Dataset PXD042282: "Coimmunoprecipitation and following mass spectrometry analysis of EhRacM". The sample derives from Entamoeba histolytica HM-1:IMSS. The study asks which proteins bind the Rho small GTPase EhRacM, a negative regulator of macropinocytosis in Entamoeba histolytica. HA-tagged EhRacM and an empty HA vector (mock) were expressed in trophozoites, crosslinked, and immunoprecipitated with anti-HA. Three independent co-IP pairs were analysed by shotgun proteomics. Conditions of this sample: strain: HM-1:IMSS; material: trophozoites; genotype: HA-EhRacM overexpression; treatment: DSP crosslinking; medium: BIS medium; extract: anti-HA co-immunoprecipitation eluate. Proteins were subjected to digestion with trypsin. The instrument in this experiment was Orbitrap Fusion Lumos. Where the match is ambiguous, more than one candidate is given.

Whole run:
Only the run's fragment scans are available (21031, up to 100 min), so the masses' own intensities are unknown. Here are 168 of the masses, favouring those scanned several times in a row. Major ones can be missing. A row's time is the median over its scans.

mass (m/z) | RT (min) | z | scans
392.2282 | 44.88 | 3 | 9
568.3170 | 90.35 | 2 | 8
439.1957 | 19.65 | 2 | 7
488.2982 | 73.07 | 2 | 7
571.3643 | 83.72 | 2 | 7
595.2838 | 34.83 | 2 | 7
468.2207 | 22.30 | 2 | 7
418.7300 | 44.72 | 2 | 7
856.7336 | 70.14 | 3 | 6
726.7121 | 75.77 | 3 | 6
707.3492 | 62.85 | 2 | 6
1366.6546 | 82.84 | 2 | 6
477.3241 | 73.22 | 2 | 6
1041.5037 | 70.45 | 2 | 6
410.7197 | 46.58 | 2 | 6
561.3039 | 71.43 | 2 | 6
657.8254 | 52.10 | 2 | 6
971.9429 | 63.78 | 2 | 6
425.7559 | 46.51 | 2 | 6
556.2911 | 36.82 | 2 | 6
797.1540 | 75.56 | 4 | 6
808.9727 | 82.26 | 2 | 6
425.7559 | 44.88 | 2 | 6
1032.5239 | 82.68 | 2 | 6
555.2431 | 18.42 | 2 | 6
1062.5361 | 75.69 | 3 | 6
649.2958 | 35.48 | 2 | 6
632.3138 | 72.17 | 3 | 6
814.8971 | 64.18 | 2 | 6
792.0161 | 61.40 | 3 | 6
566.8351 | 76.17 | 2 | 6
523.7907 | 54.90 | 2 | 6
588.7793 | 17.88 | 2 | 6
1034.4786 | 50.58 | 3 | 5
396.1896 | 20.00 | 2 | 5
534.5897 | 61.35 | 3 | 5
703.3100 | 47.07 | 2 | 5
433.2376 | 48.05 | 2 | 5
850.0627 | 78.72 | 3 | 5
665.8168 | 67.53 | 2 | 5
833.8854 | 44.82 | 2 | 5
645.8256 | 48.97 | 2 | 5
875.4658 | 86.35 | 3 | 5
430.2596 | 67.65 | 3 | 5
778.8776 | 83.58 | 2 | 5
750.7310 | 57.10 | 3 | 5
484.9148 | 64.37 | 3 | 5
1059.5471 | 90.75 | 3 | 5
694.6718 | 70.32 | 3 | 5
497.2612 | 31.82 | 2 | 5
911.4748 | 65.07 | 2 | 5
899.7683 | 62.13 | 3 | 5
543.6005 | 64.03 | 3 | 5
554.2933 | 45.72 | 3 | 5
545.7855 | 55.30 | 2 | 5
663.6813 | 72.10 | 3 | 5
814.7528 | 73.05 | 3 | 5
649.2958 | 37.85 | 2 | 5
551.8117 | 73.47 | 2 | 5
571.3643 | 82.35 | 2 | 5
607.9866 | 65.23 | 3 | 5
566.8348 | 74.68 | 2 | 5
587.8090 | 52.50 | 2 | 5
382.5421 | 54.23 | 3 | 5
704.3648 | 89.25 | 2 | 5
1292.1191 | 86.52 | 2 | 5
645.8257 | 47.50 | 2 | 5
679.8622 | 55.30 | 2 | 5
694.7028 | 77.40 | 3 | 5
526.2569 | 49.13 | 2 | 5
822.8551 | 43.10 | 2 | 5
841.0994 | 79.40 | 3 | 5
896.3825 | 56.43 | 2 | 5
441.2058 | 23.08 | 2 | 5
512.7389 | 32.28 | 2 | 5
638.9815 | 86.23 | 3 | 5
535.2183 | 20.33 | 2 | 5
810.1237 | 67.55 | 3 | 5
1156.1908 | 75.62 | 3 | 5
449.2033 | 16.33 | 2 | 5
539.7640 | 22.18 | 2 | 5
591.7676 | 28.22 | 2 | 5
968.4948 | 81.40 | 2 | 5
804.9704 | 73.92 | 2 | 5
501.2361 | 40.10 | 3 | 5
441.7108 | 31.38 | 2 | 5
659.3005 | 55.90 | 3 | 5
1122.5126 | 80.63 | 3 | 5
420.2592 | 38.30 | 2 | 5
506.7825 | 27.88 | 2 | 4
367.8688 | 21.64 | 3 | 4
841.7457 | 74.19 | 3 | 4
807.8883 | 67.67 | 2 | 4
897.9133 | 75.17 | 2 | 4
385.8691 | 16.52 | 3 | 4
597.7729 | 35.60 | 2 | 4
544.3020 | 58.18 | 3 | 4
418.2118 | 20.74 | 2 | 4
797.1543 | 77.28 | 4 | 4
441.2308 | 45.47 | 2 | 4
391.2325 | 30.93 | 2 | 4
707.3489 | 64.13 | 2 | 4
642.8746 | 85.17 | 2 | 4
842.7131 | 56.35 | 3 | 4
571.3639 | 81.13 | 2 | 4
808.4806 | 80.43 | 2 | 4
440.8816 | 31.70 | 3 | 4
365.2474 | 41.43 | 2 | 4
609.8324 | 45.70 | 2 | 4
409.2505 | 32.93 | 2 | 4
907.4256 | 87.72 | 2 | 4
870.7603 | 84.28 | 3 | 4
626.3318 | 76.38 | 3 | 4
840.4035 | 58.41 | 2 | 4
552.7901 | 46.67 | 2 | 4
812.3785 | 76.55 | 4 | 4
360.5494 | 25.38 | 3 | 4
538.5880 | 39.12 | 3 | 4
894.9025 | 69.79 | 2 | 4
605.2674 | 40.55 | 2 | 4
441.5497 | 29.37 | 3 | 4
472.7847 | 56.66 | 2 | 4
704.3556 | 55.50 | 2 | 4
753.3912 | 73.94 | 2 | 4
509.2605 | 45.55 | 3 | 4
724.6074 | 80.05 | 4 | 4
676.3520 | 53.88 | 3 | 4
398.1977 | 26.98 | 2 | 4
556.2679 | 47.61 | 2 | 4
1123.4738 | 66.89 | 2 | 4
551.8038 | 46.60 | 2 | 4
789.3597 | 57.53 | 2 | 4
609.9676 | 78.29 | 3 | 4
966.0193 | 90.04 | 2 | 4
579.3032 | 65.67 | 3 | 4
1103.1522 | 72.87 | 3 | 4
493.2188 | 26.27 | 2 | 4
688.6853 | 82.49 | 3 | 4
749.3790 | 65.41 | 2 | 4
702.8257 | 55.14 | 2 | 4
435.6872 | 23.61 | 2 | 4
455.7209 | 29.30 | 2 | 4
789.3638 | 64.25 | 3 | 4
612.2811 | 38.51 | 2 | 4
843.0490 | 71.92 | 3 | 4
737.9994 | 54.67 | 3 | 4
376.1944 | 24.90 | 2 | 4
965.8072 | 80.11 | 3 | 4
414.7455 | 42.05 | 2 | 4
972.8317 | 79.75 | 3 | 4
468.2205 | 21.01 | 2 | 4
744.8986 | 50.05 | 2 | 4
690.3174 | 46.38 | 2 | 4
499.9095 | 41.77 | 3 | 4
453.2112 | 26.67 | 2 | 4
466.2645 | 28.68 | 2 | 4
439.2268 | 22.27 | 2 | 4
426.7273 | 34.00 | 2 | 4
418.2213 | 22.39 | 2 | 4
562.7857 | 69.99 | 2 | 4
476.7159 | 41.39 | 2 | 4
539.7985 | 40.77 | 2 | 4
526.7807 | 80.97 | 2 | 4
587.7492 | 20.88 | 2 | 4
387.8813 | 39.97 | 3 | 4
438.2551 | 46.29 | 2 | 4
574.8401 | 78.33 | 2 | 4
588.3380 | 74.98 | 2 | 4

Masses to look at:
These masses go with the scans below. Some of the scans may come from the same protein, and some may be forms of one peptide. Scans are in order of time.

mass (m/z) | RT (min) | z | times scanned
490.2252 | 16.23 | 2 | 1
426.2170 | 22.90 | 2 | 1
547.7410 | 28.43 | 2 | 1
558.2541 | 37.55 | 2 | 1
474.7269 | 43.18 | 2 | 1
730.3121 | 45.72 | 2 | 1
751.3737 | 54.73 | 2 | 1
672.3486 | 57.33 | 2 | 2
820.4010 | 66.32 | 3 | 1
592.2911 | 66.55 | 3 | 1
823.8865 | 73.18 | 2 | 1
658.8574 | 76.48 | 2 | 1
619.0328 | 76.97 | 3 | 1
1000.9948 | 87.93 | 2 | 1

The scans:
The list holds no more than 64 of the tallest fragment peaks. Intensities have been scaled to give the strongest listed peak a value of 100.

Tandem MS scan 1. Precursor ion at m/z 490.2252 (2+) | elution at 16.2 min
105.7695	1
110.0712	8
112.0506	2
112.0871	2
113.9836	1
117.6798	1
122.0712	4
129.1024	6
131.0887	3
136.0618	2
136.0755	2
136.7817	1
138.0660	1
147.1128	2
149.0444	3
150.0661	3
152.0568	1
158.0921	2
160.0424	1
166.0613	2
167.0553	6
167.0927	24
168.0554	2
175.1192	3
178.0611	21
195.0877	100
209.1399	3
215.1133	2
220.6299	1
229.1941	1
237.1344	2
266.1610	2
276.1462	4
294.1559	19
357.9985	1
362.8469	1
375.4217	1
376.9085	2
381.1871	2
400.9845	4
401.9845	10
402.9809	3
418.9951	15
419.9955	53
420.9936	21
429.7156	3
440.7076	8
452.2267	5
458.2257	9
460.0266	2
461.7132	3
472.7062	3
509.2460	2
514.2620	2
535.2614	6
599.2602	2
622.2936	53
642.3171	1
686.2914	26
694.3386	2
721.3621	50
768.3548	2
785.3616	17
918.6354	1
Candidate: GHVSM[Oxidation]GYGR
Probability: 99%
Protein: Large ribosomal subunit protein uL15A (rpl27a-1, Q9BI06) (or a close relative)
Fragment annotation: [(110.0712, "immonium H"), (112.0871, "immonium R-NH3"), (136.0755, "immonium Y"), (158.0921, "y1-NH3"), (167.0927, "a2"), (175.1192, "y1"), (195.0877, "b2"), (215.1133, "y2-NH3"), (266.1610, "a3"), (276.1462, "b3-H2O"), (294.1559, "b3"), (381.1871, "b4"), (429.7156, "y8-CH4SO^2+"), (452.2267, "y4"), (458.2257, "parent-CH4SO^2+"), (461.7132, "y8^2+"), (535.2614, "y5-CH4SO"), (599.2602, "y5"), (622.2936, "y6-CH4SO"), (686.2914, "y6"), (721.3621, "y7-CH4SO"), (785.3616, "y7")]

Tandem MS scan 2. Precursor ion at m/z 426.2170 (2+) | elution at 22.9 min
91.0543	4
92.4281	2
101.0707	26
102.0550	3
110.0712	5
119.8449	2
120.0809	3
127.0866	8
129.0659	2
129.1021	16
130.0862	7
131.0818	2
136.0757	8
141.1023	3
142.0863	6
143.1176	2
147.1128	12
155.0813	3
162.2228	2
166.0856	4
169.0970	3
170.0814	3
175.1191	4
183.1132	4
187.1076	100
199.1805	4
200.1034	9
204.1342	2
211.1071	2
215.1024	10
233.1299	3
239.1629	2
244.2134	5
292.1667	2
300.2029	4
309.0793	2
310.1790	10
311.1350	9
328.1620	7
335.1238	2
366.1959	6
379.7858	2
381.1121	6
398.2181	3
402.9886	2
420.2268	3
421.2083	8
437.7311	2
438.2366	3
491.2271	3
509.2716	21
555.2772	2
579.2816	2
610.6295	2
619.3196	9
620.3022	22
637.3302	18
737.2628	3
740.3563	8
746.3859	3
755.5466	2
Candidate: DVQAQYK
Probability: 99%
Protein: Large ribosomal subunit protein uL15A (rpl27a-1, Q9BI06)
Fragment annotation: [(101.0707, "immonium Q"), (129.1021, "y1-H2O"), (130.0862, "y1-NH3"), (136.0757, "immonium Y"), (147.1128, "y1"), (187.1076, "a2"), (200.1034, "QA internal"), (215.1024, "b2"), (292.1667, "y2-H2O"), (310.1790, "y2"), (328.1620, "QAQ internal"), (420.2268, "y3-H2O"), (421.2083, "y3-NH3"), (438.2366, "y3"), (491.2271, "QAQY internal"), (509.2716, "y4"), (620.3022, "y5-NH3"), (637.3302, "y5")]

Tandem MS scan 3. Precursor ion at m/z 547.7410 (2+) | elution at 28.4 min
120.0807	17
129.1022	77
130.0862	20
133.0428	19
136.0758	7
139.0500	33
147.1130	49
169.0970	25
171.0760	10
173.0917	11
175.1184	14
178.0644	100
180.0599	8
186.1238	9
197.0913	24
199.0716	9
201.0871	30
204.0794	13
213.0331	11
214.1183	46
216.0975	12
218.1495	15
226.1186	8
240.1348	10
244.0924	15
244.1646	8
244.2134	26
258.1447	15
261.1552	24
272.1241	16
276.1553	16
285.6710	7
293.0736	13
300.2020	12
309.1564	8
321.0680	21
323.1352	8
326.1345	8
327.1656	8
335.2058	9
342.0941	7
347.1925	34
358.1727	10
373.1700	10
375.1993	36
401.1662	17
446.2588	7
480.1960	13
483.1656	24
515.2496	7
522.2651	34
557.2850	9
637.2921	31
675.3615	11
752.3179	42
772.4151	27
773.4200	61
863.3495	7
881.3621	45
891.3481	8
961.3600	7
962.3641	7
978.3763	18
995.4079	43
Candidate: VNEDDFNNK
Probability: 99%
Protein: Gelsolin repeat protein, putative (EHI_009570, C4LZ32)
Fragment annotation: [(120.0807, "immonium F"), (129.1022, "y1-H2O"), (130.0862, "y1-NH3"), (147.1130, "y1"), (186.1238, "a2"), (197.0913, "b2-NH3"), (214.1183, "b2"), (261.1552, "y2"), (326.1345, "b3-NH3"), (358.1727, "y3-NH3"), (375.1993, "y3"), (522.2651, "y4"), (637.2921, "y5"), (752.3179, "y6"), (863.3495, "y7-H2O"), (881.3621, "y7"), (978.3763, "y8-NH3"), (995.4079, "y8")]

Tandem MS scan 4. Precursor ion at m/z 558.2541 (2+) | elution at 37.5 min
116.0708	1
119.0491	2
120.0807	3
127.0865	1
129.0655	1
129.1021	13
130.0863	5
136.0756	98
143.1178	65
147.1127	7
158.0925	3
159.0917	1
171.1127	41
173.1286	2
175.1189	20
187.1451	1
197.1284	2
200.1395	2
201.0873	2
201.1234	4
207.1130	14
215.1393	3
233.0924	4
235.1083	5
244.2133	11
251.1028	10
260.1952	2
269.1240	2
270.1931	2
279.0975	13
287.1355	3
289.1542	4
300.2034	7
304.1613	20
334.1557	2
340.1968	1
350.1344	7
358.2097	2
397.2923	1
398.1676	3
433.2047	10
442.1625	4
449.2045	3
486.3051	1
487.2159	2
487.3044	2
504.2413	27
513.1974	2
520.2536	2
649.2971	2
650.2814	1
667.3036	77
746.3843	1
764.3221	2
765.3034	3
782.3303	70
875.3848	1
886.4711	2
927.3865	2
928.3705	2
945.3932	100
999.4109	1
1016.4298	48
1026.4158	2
Candidate: VAYDYAEER
Probability: 99%
Protein: Gelsolin repeat protein, putative (EHI_009570, C4LZ32)
Fragment annotation: [(136.0756, "immonium Y"), (143.1178, "a2"), (158.0925, "y1-NH3"), (171.1127, "b2"), (175.1189, "y1"), (201.0873, "AE internal"), (207.1130, "AY-CO internal"), (235.1083, "AY internal"), (251.1028, "YD-CO internal"), (279.0975, "YD internal"), (287.1355, "y2-NH3"), (304.1613, "y2"), (334.1557, "y5^2+"), (350.1344, "AYD internal"), (433.2047, "y3"), (442.1625, "YDY internal"), (449.2045, "b4"), (487.2159, "y4-NH3"), (504.2413, "y4"), (513.1974, "AYDY internal"), (649.2971, "y5-H2O"), (650.2814, "y5-NH3"), (667.3036, "y5"), (764.3221, "y6-H2O"), (765.3034, "y6-NH3"), (782.3303, "y6"), (927.3865, "y7-H2O"), (928.3705, "y7-NH3"), (945.3932, "y7"), (999.4109, "y8-NH3"), (1016.4298, "y8")]

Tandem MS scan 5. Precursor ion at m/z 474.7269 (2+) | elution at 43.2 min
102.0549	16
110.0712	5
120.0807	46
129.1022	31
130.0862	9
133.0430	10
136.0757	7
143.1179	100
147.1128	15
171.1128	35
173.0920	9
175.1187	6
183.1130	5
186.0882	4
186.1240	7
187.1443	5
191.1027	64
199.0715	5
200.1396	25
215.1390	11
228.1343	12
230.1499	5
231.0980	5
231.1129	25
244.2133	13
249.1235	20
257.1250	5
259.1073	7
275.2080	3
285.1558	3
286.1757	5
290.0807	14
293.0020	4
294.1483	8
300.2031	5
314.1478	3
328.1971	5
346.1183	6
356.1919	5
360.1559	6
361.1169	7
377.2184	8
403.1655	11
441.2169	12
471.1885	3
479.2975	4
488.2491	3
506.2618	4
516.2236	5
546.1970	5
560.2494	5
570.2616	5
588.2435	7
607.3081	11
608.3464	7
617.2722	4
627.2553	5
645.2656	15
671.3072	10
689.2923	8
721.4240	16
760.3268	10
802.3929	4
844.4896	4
Candidate: AVGGAC[Carbamidomethyl]ELTA
Probability: 99%
Protein: Large ribosomal subunit protein uL15A (rpl27a-1, Q9BI06) (or a close relative)
Fragment annotation: [(102.0549, "immonium E"), (133.0430, "immonium C(cam)"), (143.1179, "a2"), (171.1128, "b2"), (173.0920, "y2-H2O"), (186.0882, "GGA internal"), (191.1027, "y2"), (200.1396, "a3"), (228.1343, "b3"), (285.1558, "b4"), (286.1757, "y3-H2O"), (328.1971, "a5"), (346.1183, "GGAC[Carbamidomethyl] internal"), (356.1919, "b5"), (361.1169, "AC[Carbamidomethyl]E internal"), (403.1655, "C[Carbamidomethyl]EL internal"), (516.2236, "b6"), (617.2722, "a7"), (627.2553, "b7-H2O"), (645.2656, "b7"), (760.3268, "y8-H2O")]

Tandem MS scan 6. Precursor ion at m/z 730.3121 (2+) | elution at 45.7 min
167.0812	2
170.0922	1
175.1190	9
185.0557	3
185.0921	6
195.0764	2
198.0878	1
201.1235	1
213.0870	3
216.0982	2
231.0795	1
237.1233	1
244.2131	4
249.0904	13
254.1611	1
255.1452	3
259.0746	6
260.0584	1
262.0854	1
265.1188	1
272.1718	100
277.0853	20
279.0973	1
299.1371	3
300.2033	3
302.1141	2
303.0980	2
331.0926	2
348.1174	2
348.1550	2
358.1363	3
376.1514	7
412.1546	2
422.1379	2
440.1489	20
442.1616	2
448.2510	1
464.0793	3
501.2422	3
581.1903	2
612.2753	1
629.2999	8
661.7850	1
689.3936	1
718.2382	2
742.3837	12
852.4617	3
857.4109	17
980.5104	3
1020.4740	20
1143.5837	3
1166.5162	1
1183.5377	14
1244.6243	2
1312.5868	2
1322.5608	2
Candidate: M[Oxidation]EYYDLQNDPR
Probability: 99%
Protein: Gelsolin repeat protein, putative (EHI_009570, C4LZ32)
Fragment annotation: [(175.1190, "y1"), (213.0870, "b2-CH4SO"), (249.0904, "a2"), (254.1611, "y2-H2O"), (255.1452, "y2-NH3"), (259.0746, "b2-H2O"), (272.1718, "y2"), (277.0853, "b2"), (279.0973, "YD internal"), (358.1363, "QND internal"), (376.1514, "b3-CH4SO"), (412.1546, "a3"), (422.1379, "b3-H2O"), (440.1489, "b3"), (442.1616, "YYD internal"), (501.2422, "y4"), (612.2753, "y5-NH3"), (629.2999, "y5"), (718.2382, "b5"), (742.3837, "y6"), (857.4109, "y7"), (1020.4740, "y8"), (1166.5162, "y9-NH3"), (1183.5377, "y9"), (1312.5868, "y10")]

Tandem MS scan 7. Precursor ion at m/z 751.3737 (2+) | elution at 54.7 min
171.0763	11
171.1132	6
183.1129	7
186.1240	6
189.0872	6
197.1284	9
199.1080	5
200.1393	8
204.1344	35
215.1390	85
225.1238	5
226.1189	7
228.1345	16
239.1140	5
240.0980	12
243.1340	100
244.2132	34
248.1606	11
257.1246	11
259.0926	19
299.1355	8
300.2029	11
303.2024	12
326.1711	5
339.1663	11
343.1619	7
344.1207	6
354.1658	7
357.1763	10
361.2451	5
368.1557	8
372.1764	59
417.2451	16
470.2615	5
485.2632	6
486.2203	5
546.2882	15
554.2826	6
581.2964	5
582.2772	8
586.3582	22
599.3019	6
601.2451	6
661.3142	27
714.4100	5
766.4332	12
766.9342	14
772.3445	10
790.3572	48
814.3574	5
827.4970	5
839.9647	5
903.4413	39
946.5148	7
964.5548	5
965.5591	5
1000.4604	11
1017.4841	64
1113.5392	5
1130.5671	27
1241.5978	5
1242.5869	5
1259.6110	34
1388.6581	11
Candidate: IEELNLEDENVGK
Probability: 99%
Protein: Gelsolin repeat protein, putative (EHI_009570, C4LZ32)
Fragment annotation: [(186.1240, "y2-H2O"), (200.1393, "LN-CO internal"), (204.1344, "y2"), (215.1390, "a2"), (225.1238, "b2-H2O"), (228.1345, "LN internal"), (243.1340, "b2"), (259.0926, "EE internal"), (303.2024, "y3"), (339.1663, "ELN-H2O internal"), (343.1619, "ENV internal"), (354.1658, "b3-H2O"), (357.1763, "ELN internal"), (372.1764, "b3"), (417.2451, "y4"), (470.2615, "ELNL internal"), (485.2632, "b4"), (486.2203, "EELN internal"), (546.2882, "y5"), (581.2964, "b5-H2O"), (582.2772, "b5-NH3"), (599.3019, "b5"), (661.3142, "y6"), (772.3445, "y7-H2O"), (790.3572, "y7"), (903.4413, "y8"), (1000.4604, "y9-NH3"), (1017.4841, "y9"), (1113.5392, "y10-NH3"), (1130.5671, "y10"), (1241.5978, "y11-H2O"), (1242.5869, "y11-NH3"), (1259.6110, "y11"), (1388.6581, "y12")]
Probably co-isolated: STQQQFPTIQQHIQPQITK (3+), giving b2 189.0872, y2 248.1606, y3 361.2451, y5 586.3582, y6 714.4100, y7 827.4970, y8 964.5548

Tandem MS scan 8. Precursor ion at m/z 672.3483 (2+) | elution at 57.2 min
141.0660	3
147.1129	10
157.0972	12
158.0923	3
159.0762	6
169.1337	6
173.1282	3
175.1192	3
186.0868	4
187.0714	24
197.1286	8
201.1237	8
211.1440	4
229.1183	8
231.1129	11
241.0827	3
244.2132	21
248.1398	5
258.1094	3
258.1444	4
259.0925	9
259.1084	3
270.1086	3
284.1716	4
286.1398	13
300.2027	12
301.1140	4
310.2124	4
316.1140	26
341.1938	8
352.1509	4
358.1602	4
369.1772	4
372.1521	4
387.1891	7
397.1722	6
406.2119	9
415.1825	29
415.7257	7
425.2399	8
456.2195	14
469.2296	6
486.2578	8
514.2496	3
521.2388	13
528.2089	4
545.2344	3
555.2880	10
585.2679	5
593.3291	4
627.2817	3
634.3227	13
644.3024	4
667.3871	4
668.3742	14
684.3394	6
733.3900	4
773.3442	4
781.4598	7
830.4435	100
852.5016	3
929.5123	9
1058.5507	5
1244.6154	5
Candidate: VGEEVPVIDC[Carbamidomethyl]VK
Probability: 99%
Protein: Large ribosomal subunit protein uL15A (rpl27a-1, Q9BI06)
Fragment annotation: [(147.1129, "y1"), (157.0972, "b2"), (159.0762, "GE-CO internal"), (169.1337, "VP-CO internal"), (187.0714, "GE internal"), (197.1286, "VP internal"), (201.1237, "EV-CO internal"), (229.1183, "EV internal"), (241.0827, "EE-H2O internal"), (258.1444, "a3"), (259.0925, "EE internal"), (286.1398, "b3"), (310.2124, "PVI internal"), (316.1140, "GEE internal"), (358.1602, "EEV internal"), (387.1891, "a4"), (397.1722, "b4-H2O"), (406.2119, "y3"), (415.1825, "b4"), (415.7257, "y7^2+"), (425.2399, "EVPV internal"), (486.2578, "a5"), (514.2496, "b5"), (521.2388, "y4"), (585.2679, "PVIDC[Carbamidomethyl] internal"), (634.3227, "y5"), (684.3394, "PVIDC[Carbamidomethyl]V internal"), (733.3900, "y6"), (830.4435, "y7"), (929.5123, "y8"), (1058.5507, "y9"), (1244.6154, "y11")]

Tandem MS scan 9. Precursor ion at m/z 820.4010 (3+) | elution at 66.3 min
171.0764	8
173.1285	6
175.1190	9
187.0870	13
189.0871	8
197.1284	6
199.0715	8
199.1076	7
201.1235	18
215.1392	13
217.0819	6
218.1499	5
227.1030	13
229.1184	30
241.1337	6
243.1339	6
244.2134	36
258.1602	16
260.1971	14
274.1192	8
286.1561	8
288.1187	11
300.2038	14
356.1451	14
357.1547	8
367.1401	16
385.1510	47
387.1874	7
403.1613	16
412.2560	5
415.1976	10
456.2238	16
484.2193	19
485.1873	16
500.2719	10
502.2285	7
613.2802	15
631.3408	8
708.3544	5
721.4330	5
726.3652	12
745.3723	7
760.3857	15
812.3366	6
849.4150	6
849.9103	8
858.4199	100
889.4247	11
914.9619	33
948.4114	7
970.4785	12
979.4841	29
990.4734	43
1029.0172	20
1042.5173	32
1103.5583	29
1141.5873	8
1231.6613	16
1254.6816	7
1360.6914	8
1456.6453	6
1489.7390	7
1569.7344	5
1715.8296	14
Candidate: ESWVELPEEEKITEENQELK
Probability: 99%
Protein: Gelsolin repeat protein, putative (EHI_009570, C4LZ32)
Fragment annotation: [(189.0871, "a2"), (197.1284, "IT-H2O internal"), (199.0715, "b2-H2O"), (199.1076, "PE-CO internal"), (201.1235, "VE-CO internal"), (215.1392, "IT internal"), (217.0819, "b2"), (227.1030, "PE internal"), (229.1184, "VE internal"), (243.1339, "EL internal"), (258.1602, "WV-CO internal"), (260.1971, "y2"), (274.1192, "SW internal"), (286.1561, "WV internal"), (356.1451, "PEE internal"), (385.1510, "b3-H2O"), (387.1874, "EEK internal"), (403.1613, "b3"), (415.1976, "WVE internal"), (484.2193, "b4-H2O"), (485.1873, "PEEE internal"), (500.2719, "y4-NH3"), (502.2285, "b4"), (613.2802, "PEEEK internal"), (631.3408, "y5"), (726.3652, "PEEEKI internal"), (745.3723, "y12^2+"), (760.3857, "y6"), (849.4150, "y14-H2O^2+"), (849.9103, "y14-NH3^2+"), (858.4199, "y14^2+"), (889.4247, "y7"), (914.9619, "y15^2+"), (970.4785, "y16-H2O^2+"), (979.4841, "y16^2+"), (990.4734, "y8"), (1029.0172, "y17^2+"), (1103.5583, "y9"), (1231.6613, "y10"), (1360.6914, "y11"), (1489.7390, "y12"), (1715.8296, "y14")]

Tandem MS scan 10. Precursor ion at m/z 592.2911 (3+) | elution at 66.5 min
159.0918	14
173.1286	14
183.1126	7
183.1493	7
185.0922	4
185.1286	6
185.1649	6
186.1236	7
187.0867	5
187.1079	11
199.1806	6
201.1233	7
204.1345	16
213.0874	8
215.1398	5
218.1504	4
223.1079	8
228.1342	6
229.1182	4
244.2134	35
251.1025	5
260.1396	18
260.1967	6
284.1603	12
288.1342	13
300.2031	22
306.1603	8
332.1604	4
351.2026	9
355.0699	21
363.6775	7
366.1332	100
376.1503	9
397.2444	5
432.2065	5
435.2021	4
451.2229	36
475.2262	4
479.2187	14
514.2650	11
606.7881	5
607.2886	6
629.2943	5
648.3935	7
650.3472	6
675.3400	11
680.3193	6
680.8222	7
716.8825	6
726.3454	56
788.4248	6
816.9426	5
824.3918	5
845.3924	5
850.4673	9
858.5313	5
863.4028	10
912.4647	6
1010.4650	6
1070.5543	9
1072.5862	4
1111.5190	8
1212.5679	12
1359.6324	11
Candidate: KTWFTTFHPDYFGK
Probability: 99%
Protein: Large ribosomal subunit protein uL15A (rpl27a-1, Q9BI06) (or a close relative)
Fragment annotation: [(159.0918, "immonium W"), (186.1236, "y2-H2O"), (187.1079, "y2-NH3"), (204.1345, "y2"), (351.2026, "y3"), (363.6775, "y6^2+"), (376.1503, "PDY internal"), (432.2065, "y7^2+"), (435.2021, "TWF internal"), (514.2650, "y4"), (606.7881, "y10^2+"), (607.2886, "y10^2+ isotope"), (629.2943, "y5"), (680.3193, "y11^2+"), (680.8222, "y11^2+ isotope"), (726.3454, "y6"), (845.3924, "y7-H2O"), (863.4028, "y7"), (912.4647, "b7"), (1010.4650, "y8"), (1111.5190, "y9"), (1212.5679, "y10"), (1359.6324, "y11")]

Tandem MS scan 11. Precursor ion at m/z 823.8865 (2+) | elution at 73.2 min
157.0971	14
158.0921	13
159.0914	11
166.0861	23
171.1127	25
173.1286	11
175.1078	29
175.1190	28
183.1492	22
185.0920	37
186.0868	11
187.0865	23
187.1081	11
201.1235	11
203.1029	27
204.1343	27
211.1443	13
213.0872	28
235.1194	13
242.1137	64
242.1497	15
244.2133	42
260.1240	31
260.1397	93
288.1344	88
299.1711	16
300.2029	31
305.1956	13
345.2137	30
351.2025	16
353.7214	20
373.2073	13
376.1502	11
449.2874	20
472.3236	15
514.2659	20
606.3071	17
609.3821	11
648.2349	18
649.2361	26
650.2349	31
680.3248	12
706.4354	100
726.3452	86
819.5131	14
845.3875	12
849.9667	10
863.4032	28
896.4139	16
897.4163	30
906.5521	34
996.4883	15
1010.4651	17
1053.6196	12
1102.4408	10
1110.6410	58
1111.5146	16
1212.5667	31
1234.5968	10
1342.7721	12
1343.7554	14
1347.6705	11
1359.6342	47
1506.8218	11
Relative to scan 10, this peptide measures about 128.09 Da lighter. Shared peaks include scan 10's y4, y6, y7, y8, y9, y10, y11 and y11^2+.
Candidate: TWFTTFHPDYFGK
Probability: 99%
Protein: Large ribosomal subunit protein uL15A (rpl27a-1, Q9BI06) (or a close relative)
Fragment annotation: [(159.0914, "immonium W"), (187.1081, "y2-NH3"), (204.1343, "y2"), (260.1397, "a2"), (288.1344, "b2"), (351.2025, "y3"), (376.1502, "PDY internal"), (514.2659, "y4"), (680.3248, "y11^2+"), (726.3452, "y6"), (845.3875, "y7-H2O"), (863.4032, "y7"), (1010.4651, "y8"), (1111.5146, "y9"), (1212.5667, "y10"), (1359.6342, "y11")]

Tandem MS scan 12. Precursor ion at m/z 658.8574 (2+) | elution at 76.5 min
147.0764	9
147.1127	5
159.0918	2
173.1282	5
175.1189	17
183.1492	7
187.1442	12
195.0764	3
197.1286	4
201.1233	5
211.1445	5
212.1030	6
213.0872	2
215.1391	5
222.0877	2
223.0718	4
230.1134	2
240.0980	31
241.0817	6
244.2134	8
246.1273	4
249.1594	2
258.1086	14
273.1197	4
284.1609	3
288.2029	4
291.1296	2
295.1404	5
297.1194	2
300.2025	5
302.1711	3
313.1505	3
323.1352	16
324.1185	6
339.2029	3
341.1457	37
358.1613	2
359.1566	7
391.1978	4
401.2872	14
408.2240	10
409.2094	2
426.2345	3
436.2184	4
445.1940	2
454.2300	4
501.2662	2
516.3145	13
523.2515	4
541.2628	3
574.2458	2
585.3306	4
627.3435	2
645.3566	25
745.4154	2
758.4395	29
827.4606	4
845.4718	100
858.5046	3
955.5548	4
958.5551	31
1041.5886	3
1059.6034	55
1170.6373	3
Candidate: EQTLSLEDLIR
Probability: 99%
Protein: U3 small nucleolar ribonucleoprotein subunit, putative (EHI_142200, C4LW64)
Fragment annotation: [(173.1282, "LS-CO internal"), (175.1189, "y1"), (187.1442, "TL-CO internal"), (197.1286, "TL-H2O internal"), (201.1233, "LS internal"), (215.1391, "TL internal"), (230.1134, "a2"), (240.0980, "b2-H2O"), (241.0817, "b2-NH3"), (258.1086, "b2"), (284.1609, "TLS-H2O internal"), (288.2029, "y2"), (302.1711, "TLS internal"), (341.1457, "b3-H2O"), (358.1613, "LED internal"), (359.1566, "b3"), (401.2872, "y3"), (445.1940, "SLED internal"), (454.2300, "b4-H2O"), (516.3145, "y4"), (541.2628, "b5-H2O"), (585.3306, "y10-H2O^2+"), (627.3435, "y5-H2O"), (645.3566, "y5"), (758.4395, "y6"), (827.4606, "y7-H2O"), (845.4718, "y7"), (958.5551, "y8"), (1041.5886, "y9-H2O"), (1059.6034, "y9"), (1170.6373, "y10-NH3")]

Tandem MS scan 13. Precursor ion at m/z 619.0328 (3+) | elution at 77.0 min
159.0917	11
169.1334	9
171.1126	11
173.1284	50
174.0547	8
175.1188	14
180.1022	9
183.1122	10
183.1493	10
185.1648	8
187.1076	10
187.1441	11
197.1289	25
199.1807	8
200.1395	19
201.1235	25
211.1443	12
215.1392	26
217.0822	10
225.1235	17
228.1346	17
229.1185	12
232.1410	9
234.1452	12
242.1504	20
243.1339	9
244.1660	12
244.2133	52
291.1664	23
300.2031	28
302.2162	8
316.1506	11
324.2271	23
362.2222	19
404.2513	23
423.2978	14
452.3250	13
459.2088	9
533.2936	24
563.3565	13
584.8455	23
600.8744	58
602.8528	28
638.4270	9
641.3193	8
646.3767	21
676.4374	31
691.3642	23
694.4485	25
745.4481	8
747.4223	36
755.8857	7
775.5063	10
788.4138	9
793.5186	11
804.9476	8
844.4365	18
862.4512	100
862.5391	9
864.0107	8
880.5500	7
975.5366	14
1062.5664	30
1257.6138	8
Candidate: EIKPLLVSIDTIELGSK
Probability: 99%
Protein: DH domain-containing protein (EHI_084980, C4M1K8)
Fragment annotation: [(215.1392, "a2"), (225.1235, "b2-H2O"), (234.1452, "y2"), (243.1339, "b2"), (291.1664, "y3"), (316.1506, "SID internal"), (324.2271, "PLL internal"), (404.2513, "y4"), (423.2978, "PLLV internal"), (452.3250, "IKPL internal"), (459.2088, "DTIE internal"), (533.2936, "y5"), (563.3565, "b5-H2O"), (646.3767, "y6"), (676.4374, "b6-H2O"), (694.4485, "b6"), (747.4223, "y7"), (775.5063, "b7-H2O"), (793.5186, "b7"), (844.4365, "y8-H2O"), (862.4512, "y8"), (862.5391, "b8-H2O"), (880.5500, "b8"), (975.5366, "y9"), (1062.5664, "y10")]

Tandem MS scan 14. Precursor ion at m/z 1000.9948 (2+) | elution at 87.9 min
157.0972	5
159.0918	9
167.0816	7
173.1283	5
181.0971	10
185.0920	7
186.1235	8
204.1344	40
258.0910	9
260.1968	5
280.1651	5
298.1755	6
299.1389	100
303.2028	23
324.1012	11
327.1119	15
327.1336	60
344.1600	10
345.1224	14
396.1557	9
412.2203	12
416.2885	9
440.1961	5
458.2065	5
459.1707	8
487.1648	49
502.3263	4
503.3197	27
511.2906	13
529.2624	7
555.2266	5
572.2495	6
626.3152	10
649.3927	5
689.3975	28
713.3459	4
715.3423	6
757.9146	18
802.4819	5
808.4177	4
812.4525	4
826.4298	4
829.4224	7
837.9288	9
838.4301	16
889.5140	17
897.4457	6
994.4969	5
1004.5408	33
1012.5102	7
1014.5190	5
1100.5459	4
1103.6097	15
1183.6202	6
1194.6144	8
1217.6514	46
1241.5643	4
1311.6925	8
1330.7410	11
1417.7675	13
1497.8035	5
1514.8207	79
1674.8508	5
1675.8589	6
Candidate: YYC[Carbamidomethyl]PSINVDSLWSLVGK
Probability: 99%
Protein: Large ribosomal subunit protein uL15A (rpl27a-1, Q9BI06) (or a close relative)
Fragment annotation: [(157.0972, "VG internal"), (159.0918, "immonium W"), (167.0816, "PS-H2O internal"), (185.0920, "PS internal"), (186.1235, "y2-H2O"), (204.1344, "y2"), (258.0910, "C[Carbamidomethyl]P internal"), (280.1651, "PSI-H2O internal"), (298.1755, "PSI internal"), (299.1389, "a2"), (303.2028, "y3"), (324.1012, "YC[Carbamidomethyl] internal"), (327.1119, "C[Carbamidomethyl]PS-H2O internal"), (327.1336, "b2"), (345.1224, "C[Carbamidomethyl]PS internal"), (412.2203, "PSIN internal"), (416.2885, "y4"), (458.2065, "C[Carbamidomethyl]PSI internal"), (459.1707, "a3"), (487.1648, "b3"), (503.3197, "y5"), (511.2906, "PSINV internal"), (626.3152, "PSINVD internal"), (689.3975, "y6"), (757.9146, "y14^2+"), (802.4819, "y7"), (829.4224, "y15-NH3^2+"), (837.9288, "y15^2+"), (838.4301, "y15^2+ isotope"), (889.5140, "y8"), (1004.5408, "y9"), (1103.6097, "y10"), (1217.6514, "y11"), (1330.7410, "y12"), (1417.7675, "y13"), (1497.8035, "y14-NH3"), (1514.8207, "y14"), (1674.8508, "y15"), (1675.8589, "y15 isotope")]

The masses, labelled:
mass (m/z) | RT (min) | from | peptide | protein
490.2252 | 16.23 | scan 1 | GHVSM[Oxidation]GYGR | rpl27a-1 (or a close relative)
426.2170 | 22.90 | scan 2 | DVQAQYK | rpl27a-1
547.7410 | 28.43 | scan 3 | VNEDDFNNK | Gelsolin repeat protein, putative (C4LZ32)
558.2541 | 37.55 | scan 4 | VAYDYAEER | Gelsolin repeat protein, putative (C4LZ32)
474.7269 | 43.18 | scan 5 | AVGGAC[Carbamidomethyl]ELTA | rpl27a-1 (or a close relative)
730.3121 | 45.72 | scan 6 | M[Oxidation]EYYDLQNDPR | Gelsolin repeat protein, putative (C4LZ32)
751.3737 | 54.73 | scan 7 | IEELNLEDENVGK | Gelsolin repeat protein, putative (C4LZ32)
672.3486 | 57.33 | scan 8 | VGEEVPVIDC[Carbamidomethyl]VK | rpl27a-1
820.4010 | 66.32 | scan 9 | ESWVELPEEEKITEENQELK | Gelsolin repeat protein, putative (C4LZ32)
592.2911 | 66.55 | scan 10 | KTWFTTFHPDYFGK | rpl27a-1 (or a close relative)
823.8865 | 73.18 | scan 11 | TWFTTFHPDYFGK | rpl27a-1 (or a close relative)
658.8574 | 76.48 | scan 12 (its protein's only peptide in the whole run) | EQTLSLEDLIR | U3 small nucleolar ribonucleoprotein subunit, putative (C4LW64) (rests on one peptide)
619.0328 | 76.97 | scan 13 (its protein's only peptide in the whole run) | EIKPLLVSIDTIELGSK | DH domain-containing protein (C4M1K8) (rests on one peptide)
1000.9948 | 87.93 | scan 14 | YYC[Carbamidomethyl]PSINVDSLWSLVGK | rpl27a-1 (or a close relative)

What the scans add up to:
- Scans 1, 2, 5, 8, 10, 11 and 14: 7 peptides of Large ribosomal subunit protein uL15A (rpl27a-1, Q9BI06). These scans cover residues 13-21, 42-55, 68-91, 95-106 and 140-149 of its 149 residues. 5 of the peptides could also come from a close relative.
- Scans 3, 4, 6, 7 and 9: 5 peptides of Gelsolin repeat protein, putative (EHI_009570, C4LZ32). These scans cover residues 911-923, 1060-1068, 1099-1109, 1118-1137 and 1143-1151 of its 1416 residues.